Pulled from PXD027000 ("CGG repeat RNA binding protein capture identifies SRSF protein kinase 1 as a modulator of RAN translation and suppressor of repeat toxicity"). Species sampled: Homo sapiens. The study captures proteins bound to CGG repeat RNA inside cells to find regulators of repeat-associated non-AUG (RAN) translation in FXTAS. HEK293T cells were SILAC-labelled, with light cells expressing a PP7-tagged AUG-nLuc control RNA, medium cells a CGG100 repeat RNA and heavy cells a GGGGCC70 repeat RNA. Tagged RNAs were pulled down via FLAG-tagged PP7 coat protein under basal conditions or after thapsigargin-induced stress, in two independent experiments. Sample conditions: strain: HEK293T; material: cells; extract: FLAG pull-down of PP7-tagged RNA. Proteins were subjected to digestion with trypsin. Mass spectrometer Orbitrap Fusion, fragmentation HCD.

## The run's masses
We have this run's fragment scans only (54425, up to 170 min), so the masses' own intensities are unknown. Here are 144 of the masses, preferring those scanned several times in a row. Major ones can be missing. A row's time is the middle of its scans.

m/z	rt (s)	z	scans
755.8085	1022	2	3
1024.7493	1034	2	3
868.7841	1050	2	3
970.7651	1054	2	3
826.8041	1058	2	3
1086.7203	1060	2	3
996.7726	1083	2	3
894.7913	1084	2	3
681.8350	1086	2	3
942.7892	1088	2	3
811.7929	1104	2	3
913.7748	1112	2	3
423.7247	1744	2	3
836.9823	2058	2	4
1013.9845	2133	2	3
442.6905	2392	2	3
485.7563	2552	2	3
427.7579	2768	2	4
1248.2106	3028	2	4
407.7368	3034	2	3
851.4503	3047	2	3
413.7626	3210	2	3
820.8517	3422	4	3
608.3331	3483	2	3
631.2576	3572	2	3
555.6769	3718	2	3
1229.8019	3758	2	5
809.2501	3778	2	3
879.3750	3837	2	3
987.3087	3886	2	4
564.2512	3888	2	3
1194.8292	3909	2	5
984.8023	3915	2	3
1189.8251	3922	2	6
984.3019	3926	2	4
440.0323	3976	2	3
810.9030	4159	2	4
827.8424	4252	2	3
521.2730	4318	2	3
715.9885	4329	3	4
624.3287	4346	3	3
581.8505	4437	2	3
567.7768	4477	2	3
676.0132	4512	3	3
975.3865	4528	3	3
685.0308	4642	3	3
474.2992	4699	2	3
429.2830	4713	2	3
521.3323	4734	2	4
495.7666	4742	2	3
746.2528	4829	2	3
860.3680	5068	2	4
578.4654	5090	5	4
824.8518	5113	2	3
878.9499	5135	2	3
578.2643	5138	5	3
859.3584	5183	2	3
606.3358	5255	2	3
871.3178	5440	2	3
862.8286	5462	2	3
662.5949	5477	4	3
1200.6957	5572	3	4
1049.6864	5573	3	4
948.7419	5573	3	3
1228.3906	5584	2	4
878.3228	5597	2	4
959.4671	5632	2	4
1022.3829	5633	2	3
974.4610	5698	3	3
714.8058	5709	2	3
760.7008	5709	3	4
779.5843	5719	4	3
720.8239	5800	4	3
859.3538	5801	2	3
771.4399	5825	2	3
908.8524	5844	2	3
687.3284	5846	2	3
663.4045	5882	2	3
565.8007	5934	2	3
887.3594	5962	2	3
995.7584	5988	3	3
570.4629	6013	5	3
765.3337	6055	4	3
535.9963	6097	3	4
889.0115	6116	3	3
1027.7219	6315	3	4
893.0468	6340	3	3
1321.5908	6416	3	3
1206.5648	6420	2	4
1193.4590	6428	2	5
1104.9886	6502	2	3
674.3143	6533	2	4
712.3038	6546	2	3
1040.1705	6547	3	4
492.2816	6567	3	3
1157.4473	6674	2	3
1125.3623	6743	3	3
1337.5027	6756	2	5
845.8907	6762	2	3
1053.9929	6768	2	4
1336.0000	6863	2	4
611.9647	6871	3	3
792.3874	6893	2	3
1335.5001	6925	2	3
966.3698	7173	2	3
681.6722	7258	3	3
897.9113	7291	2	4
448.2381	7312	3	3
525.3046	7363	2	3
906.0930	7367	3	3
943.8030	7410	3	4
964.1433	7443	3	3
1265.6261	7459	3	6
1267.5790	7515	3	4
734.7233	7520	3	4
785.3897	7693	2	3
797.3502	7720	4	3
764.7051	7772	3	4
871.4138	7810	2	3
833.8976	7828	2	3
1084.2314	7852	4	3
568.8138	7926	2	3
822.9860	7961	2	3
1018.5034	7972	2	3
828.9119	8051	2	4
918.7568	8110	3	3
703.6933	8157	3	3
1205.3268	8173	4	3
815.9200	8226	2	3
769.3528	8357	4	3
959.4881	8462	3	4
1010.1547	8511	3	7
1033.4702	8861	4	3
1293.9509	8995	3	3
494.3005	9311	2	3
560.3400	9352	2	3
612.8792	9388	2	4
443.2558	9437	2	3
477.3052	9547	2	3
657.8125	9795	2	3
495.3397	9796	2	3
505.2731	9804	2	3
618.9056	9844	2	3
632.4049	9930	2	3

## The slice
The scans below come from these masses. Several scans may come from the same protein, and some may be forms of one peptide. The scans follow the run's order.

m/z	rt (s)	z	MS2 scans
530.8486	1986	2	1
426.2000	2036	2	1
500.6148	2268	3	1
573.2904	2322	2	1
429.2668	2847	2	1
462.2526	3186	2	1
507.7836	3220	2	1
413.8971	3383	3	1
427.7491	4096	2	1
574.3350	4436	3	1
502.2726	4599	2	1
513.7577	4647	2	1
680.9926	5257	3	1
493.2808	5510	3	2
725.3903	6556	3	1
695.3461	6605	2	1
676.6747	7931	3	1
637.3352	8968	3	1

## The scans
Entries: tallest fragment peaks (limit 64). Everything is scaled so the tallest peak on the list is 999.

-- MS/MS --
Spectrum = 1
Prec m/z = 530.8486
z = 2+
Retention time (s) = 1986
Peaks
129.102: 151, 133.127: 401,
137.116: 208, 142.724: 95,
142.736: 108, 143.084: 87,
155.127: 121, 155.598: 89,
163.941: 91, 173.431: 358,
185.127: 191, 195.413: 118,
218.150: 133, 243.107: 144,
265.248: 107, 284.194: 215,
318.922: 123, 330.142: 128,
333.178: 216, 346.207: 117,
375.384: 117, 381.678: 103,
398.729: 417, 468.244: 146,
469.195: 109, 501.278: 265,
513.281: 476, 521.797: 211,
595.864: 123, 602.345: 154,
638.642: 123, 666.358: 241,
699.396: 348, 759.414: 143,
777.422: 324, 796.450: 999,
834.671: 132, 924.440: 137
Shortlist:
* K(+4)K(+4)PPPAPEGK(+4) (confidence 0.55)
Labelled peaks:
133.13: y1-H2O
265.25: b2
398.73: y8++
602.35: y6
699.40: y7
796.45: y8

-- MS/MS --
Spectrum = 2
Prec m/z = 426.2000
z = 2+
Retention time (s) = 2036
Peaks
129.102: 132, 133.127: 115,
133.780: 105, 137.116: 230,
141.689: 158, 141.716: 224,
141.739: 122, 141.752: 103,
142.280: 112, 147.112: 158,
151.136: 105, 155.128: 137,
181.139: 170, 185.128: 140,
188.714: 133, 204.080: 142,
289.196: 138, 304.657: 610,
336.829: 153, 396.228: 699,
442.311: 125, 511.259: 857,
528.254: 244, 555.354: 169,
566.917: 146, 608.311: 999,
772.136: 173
Shortlist:
* GGEPDGSAR(+6) (confidence 0.99)
Labelled peaks:
181.14: y1
304.66: y6++
396.23: y4
511.26: y5
608.31: y6

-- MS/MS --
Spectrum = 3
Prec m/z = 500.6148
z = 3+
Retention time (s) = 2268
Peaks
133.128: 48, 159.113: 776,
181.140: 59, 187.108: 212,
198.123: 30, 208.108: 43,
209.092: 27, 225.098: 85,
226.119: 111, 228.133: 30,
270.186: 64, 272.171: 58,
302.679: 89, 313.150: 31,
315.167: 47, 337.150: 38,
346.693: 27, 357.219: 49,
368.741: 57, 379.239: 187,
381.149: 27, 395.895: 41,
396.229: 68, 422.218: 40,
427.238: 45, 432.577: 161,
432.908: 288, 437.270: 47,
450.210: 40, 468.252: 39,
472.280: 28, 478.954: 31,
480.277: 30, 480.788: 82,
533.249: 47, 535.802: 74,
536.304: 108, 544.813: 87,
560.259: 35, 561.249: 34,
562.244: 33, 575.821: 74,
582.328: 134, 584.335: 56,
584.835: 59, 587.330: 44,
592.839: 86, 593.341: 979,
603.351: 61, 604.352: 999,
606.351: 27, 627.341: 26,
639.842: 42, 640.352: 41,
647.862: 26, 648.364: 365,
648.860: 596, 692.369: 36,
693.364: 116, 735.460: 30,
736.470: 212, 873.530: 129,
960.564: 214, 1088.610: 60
Shortlist:
* SVQPQSHK(+4)PQPTR(+6) (confidence 0.99)
Labelled peaks:
159.11: a2
181.14: y1
187.11: b2
198.12: int. QP-CO
225.10: int. SH
226.12: int. QP
228.13: int. VQ
270.19: int. HK(+4)
302.68: y5++
313.15: int. PQS
315.17: b3
357.22: int. SHK(+4)
368.74: y6++
379.24: y3
395.90: y10+++
437.27: y7++
450.21: int. PQSH
480.79: y8++
536.30: y9-NH3++
544.81: y9++
582.33: int. PQSHK(+4)
584.34: y10-H2O++
584.84: y10-H2O++ iso1
587.33: y5-NH3
593.34: y10++
604.35: y5
648.36: y11-H2O++
648.86: y11-NH3++
736.47: y6
873.53: y7
960.56: y8

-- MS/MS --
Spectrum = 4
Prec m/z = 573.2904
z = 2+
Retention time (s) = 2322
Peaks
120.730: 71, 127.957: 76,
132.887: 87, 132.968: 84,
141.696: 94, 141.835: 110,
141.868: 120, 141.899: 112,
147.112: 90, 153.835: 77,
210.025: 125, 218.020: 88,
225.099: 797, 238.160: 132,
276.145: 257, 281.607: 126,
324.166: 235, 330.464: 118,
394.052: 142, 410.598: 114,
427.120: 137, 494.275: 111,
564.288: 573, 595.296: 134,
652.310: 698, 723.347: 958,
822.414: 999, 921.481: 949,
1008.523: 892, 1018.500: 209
Shortlist:
* HSVVAGGGGGEGR(+6) (confidence 0.99)
Labelled peaks:
225.10: b2
238.16: y2
324.17: b3
494.28: b5
564.29: precursor-H2O++
595.30: y7
652.31: y8
723.35: y9
822.41: y10
921.48: y11
1008.52: y12

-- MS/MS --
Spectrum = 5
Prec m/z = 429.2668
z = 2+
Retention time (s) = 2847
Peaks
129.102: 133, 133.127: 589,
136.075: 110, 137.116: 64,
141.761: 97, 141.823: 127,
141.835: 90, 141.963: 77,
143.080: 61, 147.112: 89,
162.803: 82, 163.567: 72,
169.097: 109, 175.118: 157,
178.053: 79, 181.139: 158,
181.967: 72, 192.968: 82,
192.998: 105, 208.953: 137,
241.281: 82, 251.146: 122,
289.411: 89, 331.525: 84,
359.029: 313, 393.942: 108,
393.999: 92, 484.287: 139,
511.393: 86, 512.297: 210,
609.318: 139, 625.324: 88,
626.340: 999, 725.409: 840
Shortlist:
* K(+4)VNMISR(+6) (confidence 0.99)
Labelled peaks:
181.14: y1
251.15: y2-NH3
512.30: y4
609.32: y5-NH3
626.34: y5
725.41: y6

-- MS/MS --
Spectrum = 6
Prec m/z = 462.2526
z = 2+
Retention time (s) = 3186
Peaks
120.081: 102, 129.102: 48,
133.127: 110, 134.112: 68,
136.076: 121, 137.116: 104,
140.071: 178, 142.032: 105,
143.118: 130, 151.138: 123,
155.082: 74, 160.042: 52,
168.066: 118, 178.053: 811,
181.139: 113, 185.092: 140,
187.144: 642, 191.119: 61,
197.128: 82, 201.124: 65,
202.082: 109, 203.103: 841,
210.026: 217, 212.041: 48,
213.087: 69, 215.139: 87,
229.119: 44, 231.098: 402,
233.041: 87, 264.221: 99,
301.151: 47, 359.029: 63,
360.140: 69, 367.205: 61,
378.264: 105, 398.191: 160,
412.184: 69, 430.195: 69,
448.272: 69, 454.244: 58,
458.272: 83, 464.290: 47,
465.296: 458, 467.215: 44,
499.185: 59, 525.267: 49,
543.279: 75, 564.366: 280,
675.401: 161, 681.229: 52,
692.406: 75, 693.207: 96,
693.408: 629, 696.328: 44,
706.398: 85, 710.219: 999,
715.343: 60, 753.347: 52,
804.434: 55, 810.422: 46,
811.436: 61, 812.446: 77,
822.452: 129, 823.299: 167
Shortlist:
* TEEVSNLK(+4) (confidence 0.99)
Labelled peaks:
133.13: y1-H2O
134.11: y1-NH3
151.14: y1
203.10: a2
213.09: b2-H2O
231.10: b2
264.22: y2
301.15: int. VSN
360.14: b3
378.26: y3
430.20: int. EVSN
448.27: y4-NH3
465.30: y4
564.37: y5
675.40: y6-H2O
693.41: y6
804.43: y7-H2O
822.45: y7

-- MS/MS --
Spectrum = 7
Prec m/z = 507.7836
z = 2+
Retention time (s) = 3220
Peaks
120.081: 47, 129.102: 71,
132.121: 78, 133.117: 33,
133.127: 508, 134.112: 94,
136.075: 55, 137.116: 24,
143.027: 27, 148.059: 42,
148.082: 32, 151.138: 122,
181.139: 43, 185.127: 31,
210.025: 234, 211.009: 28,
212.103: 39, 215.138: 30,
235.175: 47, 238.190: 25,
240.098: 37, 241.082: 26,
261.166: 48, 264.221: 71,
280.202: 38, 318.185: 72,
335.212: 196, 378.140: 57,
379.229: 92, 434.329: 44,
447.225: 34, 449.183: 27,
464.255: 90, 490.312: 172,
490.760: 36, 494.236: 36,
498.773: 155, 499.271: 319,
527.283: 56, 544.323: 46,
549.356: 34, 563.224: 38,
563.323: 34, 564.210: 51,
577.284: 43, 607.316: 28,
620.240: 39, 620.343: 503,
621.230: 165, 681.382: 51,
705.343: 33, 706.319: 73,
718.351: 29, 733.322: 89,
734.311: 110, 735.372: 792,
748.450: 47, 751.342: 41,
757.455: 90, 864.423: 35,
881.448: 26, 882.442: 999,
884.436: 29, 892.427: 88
Shortlist:
* K(+4)FDGVEGPR(+6) (confidence 0.99)
Labelled peaks:
120.08: imm(F)
181.14: y1
261.17: y2-NH3
318.19: y3-NH3
335.21: y3
447.23: y4-NH3
464.26: y4
499.27: precursor-NH3++
563.32: y5
620.34: y6
718.35: y7-NH3
735.37: y7
864.42: y8-H2O
882.44: y8

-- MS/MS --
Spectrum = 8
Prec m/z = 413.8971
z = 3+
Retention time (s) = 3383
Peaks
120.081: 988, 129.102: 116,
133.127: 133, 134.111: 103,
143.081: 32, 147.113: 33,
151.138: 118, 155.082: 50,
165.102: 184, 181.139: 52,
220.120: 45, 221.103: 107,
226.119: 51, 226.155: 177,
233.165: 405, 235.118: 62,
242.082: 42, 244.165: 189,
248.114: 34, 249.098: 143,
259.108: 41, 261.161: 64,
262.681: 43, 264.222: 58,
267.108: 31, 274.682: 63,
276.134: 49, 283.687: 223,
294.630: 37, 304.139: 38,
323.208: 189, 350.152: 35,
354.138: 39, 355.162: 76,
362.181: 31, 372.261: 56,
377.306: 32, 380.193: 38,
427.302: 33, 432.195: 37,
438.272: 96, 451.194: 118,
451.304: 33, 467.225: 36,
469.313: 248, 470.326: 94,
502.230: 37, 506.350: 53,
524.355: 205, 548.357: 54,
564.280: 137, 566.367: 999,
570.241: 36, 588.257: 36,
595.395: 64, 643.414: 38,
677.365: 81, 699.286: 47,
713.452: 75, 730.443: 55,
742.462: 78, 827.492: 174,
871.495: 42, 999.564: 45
Shortlist:
* FQHPSHELLK(+4) (confidence 0.99)
Labelled peaks:
120.08: imm(F)
133.13: y1-H2O
134.11: y1-NH3
151.14: y1
259.11: b2-NH3
264.22: y2
276.13: b2
354.14: int. SHE
362.18: int. HEL-H2O
377.31: y3
380.19: int. HEL
432.20: b7++
451.19: int. PSHE
467.23: int. SHEL
506.35: y4
564.28: int. PSHEL
643.41: y5
677.37: int. PSHELL
730.44: y6
827.49: y7

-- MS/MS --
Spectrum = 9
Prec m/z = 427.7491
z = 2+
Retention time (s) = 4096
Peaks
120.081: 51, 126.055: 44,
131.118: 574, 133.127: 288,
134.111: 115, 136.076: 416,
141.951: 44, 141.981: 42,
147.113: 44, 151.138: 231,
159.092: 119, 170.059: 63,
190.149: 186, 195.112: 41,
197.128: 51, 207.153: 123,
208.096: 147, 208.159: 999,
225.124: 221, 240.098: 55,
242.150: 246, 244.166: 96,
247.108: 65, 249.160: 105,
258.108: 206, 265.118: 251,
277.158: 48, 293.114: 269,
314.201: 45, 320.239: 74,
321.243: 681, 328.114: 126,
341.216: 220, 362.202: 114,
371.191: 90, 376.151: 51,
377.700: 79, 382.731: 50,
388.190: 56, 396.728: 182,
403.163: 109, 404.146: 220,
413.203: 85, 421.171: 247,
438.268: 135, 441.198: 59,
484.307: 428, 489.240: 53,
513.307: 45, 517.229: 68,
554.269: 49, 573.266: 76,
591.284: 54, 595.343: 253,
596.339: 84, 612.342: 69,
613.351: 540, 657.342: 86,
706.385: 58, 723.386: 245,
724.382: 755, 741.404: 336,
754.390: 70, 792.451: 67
Shortlist:
* LQEYLGK(+4) (confidence 0.99)
Labelled peaks:
133.13: y1-H2O
134.11: y1-NH3
136.08: imm(Y)
151.14: y1
190.15: y2-H2O
208.16: y2
225.12: b2-NH3
240.10: int. QE-H2O
242.15: b2
258.11: int. QE
265.12: int. EY-CO
293.11: int. EY
321.24: y3
362.20: y6-H2O++
371.19: b3
403.16: int. QEY-H2O
421.17: int. QEY
484.31: y4
517.23: b4-NH3
595.34: y5-H2O
613.35: y5
724.38: y6-NH3
741.40: y6

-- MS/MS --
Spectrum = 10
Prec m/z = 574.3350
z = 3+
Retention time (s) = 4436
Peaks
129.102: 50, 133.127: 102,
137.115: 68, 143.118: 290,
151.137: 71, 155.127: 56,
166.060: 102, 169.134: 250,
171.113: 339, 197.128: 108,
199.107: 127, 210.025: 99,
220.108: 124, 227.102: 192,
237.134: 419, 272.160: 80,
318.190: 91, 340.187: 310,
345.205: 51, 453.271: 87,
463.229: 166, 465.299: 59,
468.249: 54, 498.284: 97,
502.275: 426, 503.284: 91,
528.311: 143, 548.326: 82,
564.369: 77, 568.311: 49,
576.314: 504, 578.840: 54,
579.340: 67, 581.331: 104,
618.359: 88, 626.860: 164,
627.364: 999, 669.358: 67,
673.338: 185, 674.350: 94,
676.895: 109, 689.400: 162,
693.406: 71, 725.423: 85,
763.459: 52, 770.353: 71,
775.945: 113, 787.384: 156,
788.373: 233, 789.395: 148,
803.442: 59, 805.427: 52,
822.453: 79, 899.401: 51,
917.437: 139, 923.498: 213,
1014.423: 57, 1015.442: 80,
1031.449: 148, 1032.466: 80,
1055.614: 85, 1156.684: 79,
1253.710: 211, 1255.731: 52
Relative to scan 6, the neutral mass is about 797.49 Da heavier. The peaks in common include scan 6's y1, y4, y5, y6 and y7.
Shortlist:
* AVTPVPTK(+4)TEEVSNLK(+4) (confidence 0.99)
Labelled peaks:
133.13: y1-H2O
143.12: a2
151.14: y1
171.11: b2
272.16: b3
465.30: y4
528.31: y9++
564.37: y5
578.84: y10++
579.34: y10++ iso1
618.36: y11-H2O++
627.36: y11++
676.90: y12++
693.41: y6
725.42: y13++
775.95: y14++
805.43: y7-NH3
822.45: y7
923.50: y8
1055.61: y9
1156.68: y10
1253.71: y11

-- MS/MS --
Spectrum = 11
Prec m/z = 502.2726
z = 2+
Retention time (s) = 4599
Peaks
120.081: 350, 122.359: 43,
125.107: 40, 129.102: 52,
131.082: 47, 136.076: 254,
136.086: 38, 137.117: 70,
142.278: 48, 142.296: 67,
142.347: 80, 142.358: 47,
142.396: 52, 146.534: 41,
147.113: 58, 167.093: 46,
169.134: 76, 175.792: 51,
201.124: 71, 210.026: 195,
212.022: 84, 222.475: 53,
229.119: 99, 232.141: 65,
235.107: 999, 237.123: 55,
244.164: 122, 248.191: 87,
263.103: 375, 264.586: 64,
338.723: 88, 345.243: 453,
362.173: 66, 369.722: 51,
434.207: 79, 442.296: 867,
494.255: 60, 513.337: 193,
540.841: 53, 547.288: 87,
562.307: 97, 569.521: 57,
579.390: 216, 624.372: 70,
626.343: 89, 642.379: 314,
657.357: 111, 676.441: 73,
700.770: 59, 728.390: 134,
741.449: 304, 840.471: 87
Shortlist:
* DFVEAPPPK(+4) (confidence 0.99)
Labelled peaks:
120.08: imm(F)
201.12: int. VE-CO
229.12: int. VE
235.11: a2
248.19: y2
263.10: b2
345.24: y3
362.17: b3
442.30: y4
513.34: y5
624.37: y6-H2O
642.38: y6
741.45: y7

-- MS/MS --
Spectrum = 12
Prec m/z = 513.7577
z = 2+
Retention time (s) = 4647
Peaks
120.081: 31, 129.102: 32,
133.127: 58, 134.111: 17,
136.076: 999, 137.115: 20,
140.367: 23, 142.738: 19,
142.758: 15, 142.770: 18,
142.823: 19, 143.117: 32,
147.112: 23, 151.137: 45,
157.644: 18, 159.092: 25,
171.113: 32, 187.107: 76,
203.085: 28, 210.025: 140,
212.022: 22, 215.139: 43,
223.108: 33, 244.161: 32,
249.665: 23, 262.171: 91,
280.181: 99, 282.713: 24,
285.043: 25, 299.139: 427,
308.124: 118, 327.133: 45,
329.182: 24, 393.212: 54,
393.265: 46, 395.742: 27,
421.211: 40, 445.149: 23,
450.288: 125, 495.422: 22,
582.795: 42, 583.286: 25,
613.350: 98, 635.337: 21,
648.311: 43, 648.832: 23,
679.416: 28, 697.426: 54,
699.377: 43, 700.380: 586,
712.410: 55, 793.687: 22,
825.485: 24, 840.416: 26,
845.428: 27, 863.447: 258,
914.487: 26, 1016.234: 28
Shortlist:
* YYSYGLEK(+4) (confidence 0.99)
Labelled peaks:
133.13: y1-H2O
134.11: y1-NH3
136.08: imm(Y)
143.12: int. GL-CO
151.14: y1
171.11: int. GL
262.17: y2-H2O
280.18: y2
299.14: a2
308.12: int. SYG
327.13: b2
393.27: y3
421.21: int. SYGL
450.29: y4
613.35: y5
700.38: y6
845.43: y7-H2O
863.45: y7

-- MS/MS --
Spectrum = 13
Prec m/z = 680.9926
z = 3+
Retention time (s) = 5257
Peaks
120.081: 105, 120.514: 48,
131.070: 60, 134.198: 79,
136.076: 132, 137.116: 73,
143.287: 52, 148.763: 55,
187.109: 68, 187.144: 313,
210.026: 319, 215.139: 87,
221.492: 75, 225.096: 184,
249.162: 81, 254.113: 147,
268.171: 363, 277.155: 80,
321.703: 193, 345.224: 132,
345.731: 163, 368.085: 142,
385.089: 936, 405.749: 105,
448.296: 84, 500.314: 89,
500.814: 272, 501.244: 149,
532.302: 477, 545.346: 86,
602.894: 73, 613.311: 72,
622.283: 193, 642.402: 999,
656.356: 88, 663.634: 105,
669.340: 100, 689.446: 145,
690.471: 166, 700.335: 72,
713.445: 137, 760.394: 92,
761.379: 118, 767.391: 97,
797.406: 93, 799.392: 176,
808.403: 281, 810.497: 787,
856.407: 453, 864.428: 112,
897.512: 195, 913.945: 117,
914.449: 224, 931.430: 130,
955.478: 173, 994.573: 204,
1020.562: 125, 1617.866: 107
Shortlist:
* HSSNPPLESHVGWVMDSR(+6) (confidence 0.90)
Labelled peaks:
225.10: b2
268.17: y2
613.31: y5
799.39: y6
808.40: y14++
856.41: y7
931.43: b9-H2O
955.48: y8

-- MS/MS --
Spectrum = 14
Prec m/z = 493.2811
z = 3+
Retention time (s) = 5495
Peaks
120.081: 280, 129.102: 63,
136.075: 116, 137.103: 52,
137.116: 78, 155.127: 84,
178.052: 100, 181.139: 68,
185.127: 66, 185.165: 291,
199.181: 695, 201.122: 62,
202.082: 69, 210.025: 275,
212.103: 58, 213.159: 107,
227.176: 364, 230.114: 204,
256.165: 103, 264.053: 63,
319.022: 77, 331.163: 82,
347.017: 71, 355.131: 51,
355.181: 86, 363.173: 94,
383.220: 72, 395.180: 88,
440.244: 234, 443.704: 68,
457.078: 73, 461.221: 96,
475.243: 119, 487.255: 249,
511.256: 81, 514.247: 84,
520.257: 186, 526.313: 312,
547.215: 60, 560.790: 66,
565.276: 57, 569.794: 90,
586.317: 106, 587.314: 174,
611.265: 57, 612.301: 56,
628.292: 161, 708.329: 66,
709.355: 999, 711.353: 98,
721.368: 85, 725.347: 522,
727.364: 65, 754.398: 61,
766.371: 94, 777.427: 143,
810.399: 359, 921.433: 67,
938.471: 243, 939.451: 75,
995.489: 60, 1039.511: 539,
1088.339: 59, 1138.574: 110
Shortlist:
* ILIVTQTPHYMR(+6) (confidence 0.99)
Labelled peaks:
136.08: imm(Y)
181.14: y1
185.17: int. IV-CO
199.18: a2
201.12: int. VT
212.10: int. TQ-H2O
213.16: int. IV
227.18: b2
230.11: int. TQ
331.16: int. TQT
355.18: y5++
461.22: y7-NH3++
475.24: y3
511.26: y8-H2O++
520.26: y8++
560.79: y9-H2O++
569.79: y9++
612.30: y4
709.36: y5
810.40: y6
921.43: y7-NH3
938.47: y7
1039.51: y8
1138.57: y9

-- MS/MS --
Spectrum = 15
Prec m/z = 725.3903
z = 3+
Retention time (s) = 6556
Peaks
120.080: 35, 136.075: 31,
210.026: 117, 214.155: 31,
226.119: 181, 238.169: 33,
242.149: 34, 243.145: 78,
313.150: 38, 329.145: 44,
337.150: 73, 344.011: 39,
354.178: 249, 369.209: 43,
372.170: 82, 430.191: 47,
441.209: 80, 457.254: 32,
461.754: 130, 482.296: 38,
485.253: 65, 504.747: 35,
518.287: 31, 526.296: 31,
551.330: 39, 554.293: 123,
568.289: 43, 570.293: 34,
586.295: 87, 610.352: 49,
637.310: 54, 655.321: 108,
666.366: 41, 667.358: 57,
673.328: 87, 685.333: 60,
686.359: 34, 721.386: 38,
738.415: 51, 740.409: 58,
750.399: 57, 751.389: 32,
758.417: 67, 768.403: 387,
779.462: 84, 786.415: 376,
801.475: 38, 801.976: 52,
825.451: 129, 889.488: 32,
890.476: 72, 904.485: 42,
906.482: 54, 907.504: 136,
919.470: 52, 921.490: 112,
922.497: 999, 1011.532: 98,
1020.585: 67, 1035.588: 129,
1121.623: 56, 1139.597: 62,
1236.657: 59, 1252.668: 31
Shortlist:
* FSHLTSLPQQLPSQQLMSK(+4) (confidence 0.99)
Labelled peaks:
120.08: imm(F)
214.16: int. QL-CO
226.12: int. PQ
238.17: y2
242.15: int. QL
313.15: int. PSQ
354.18: int. PQQ
369.21: y3
372.17: b3
441.21: int. PSQQ
457.25: a4
461.75: y8++
482.30: y4
485.25: b4
518.29: y9++
554.29: int. PSQQL
568.29: b5-H2O
570.29: b10++
586.30: b5
610.35: y5
655.32: b6-H2O
666.37: b12-H2O++
673.33: b6
685.33: int. PSQQLM
686.36: y12-NH3++
721.39: y6-NH3
738.42: y6
758.42: a7
768.40: b7-H2O
786.42: b7
825.45: y7
904.49: y8-H2O
922.50: y8
1011.53: b9
1035.59: y9
1139.60: b10
1252.67: b11

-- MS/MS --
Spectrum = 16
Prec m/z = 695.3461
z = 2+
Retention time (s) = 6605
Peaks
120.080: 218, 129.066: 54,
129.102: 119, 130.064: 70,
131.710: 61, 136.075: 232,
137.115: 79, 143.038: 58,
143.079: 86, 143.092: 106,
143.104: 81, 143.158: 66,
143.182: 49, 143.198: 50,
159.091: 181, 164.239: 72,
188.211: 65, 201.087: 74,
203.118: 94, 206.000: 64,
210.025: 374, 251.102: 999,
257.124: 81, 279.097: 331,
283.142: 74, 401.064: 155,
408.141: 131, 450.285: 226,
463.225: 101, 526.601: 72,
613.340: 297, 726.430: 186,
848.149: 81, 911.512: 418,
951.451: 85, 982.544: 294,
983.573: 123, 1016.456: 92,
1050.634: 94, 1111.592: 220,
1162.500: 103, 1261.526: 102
Shortlist:
* DYEAGQLYGLEK(+4) (confidence 0.99)
Labelled peaks:
129.07: int. AG
136.08: imm(Y)
201.09: int. EA
251.10: a2
257.12: int. AGQ
279.10: b2
408.14: b3
450.29: y4
613.34: y5
726.43: y6
911.51: y8
982.54: y9
1111.59: y10

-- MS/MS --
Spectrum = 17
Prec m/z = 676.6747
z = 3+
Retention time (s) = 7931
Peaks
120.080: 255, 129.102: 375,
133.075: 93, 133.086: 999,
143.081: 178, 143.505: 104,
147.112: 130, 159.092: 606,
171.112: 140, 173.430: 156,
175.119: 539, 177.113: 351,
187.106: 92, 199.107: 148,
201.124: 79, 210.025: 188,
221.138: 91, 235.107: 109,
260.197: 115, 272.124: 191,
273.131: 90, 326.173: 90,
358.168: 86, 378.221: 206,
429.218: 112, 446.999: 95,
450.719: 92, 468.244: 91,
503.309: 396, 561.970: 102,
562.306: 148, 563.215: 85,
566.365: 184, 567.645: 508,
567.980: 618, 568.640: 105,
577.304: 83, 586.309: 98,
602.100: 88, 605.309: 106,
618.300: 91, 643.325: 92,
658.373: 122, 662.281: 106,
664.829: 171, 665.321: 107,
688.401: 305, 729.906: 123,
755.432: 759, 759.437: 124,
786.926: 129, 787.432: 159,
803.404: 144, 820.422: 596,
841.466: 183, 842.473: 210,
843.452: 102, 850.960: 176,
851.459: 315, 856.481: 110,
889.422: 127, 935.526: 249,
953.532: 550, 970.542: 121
Shortlist:
* VGDFGDAINWPTPGEIAHK(+4) (confidence 0.90)
Labelled peaks:
120.08: imm(F)
129.10: a2
159.09: imm(W)
272.12: b3
378.22: y7++
468.24: int. PGEIA
658.37: y6
662.28: b7
755.43: y7
856.48: y8
935.53: y9-H2O
953.53: y9

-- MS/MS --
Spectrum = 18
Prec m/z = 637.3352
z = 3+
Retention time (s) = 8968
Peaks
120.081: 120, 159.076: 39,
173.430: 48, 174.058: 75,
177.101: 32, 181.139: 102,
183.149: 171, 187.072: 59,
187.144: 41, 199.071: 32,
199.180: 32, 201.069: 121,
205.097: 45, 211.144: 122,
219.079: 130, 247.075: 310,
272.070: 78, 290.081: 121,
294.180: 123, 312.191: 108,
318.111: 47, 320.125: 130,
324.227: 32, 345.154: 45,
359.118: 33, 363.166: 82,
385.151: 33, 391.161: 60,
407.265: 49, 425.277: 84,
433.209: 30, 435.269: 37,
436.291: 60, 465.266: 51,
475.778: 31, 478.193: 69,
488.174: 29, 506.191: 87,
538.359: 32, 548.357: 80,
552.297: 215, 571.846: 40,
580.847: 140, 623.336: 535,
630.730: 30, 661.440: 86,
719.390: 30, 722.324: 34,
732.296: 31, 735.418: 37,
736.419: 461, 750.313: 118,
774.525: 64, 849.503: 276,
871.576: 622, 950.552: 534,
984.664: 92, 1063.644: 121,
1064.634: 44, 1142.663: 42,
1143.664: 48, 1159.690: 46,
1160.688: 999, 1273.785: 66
Shortlist:
* MDADGFLPITLIASFHR(+6) (confidence 0.99)
Labelled peaks:
120.08: imm(F)
159.08: int. AS
177.10: int. GF-CO
181.14: y1
183.15: int. LP-CO
187.07: int. DA
205.10: int. GF
211.14: int. LP
219.08: a2
247.08: b2
294.18: int. PIT-H2O
312.19: int. PIT
318.11: b3
320.13: int. DGF
324.23: int. LPI
359.12: int. DADG
391.16: int. ADGF
425.28: int. LPIT
433.21: int. DGFL
465.27: y3
475.78: y8++
538.36: int. PITLI
552.30: y4
571.85: y10-H2O++
580.85: y10++
623.34: y5
719.39: y6-NH3
732.30: b7-H2O
736.42: y6
750.31: b7
849.50: y7
950.55: y8
1063.64: y9
1143.66: y10-NH3
1160.69: y10

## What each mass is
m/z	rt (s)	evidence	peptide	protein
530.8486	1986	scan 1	K(+4)K(+4)PPPAPEGK(+4) (uncertain)	LARP1, if the peptide is right
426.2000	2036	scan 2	GGEPDGSAR(+6)	LARP1
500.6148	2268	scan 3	SVQPQSHK(+4)PQPTR(+6)	LARP1
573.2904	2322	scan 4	HSVVAGGGGGEGR(+6)	LARP1
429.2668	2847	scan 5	K(+4)VNMISR(+6)	LARP1
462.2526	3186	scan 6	TEEVSNLK(+4)	LARP1
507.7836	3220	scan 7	K(+4)FDGVEGPR(+6)	LARP1
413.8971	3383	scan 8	FQHPSHELLK(+4)	LARP1 (or a close relative)
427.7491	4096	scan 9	LQEYLGK(+4)	LARP1
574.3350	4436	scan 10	AVTPVPTK(+4)TEEVSNLK(+4)	LARP1
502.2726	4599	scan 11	DFVEAPPPK(+4)	LARP1
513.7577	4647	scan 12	YYSYGLEK(+4)	LARP1
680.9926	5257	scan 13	HSSNPPLESHVGWVMDSR(+6)	LARP1
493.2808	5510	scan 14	ILIVTQTPHYMR(+6)	LARP1
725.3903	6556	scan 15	FSHLTSLPQQLPSQQLMSK(+4)	LARP1
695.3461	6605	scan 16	DYEAGQLYGLEK(+4)	LARP1
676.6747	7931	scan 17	VGDFGDAINWPTPGEIAHK(+4)	LARP1
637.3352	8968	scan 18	MDADGFLPITLIASFHR(+6)	LARP1

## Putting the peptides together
- Scans 2, 3, 4, 5, 6, 7, 8, 9, 10, 11, 12, 13, 14, 15, 16, 17 and 18: 17 peptides of La-related protein 1 (LARP1, Q6PKG0). These scans cover residues 46-54, 115-123, 167-198, 367-375, 430-446, 524-539, 579-597, 643-654, 711-717, 822-839, 872-881, 957-964, 981-992, 1011-1017 and 1039-1051 of its 1096 residues. 1 of the peptides could also come from a close relative. Scan 1 may belong here too.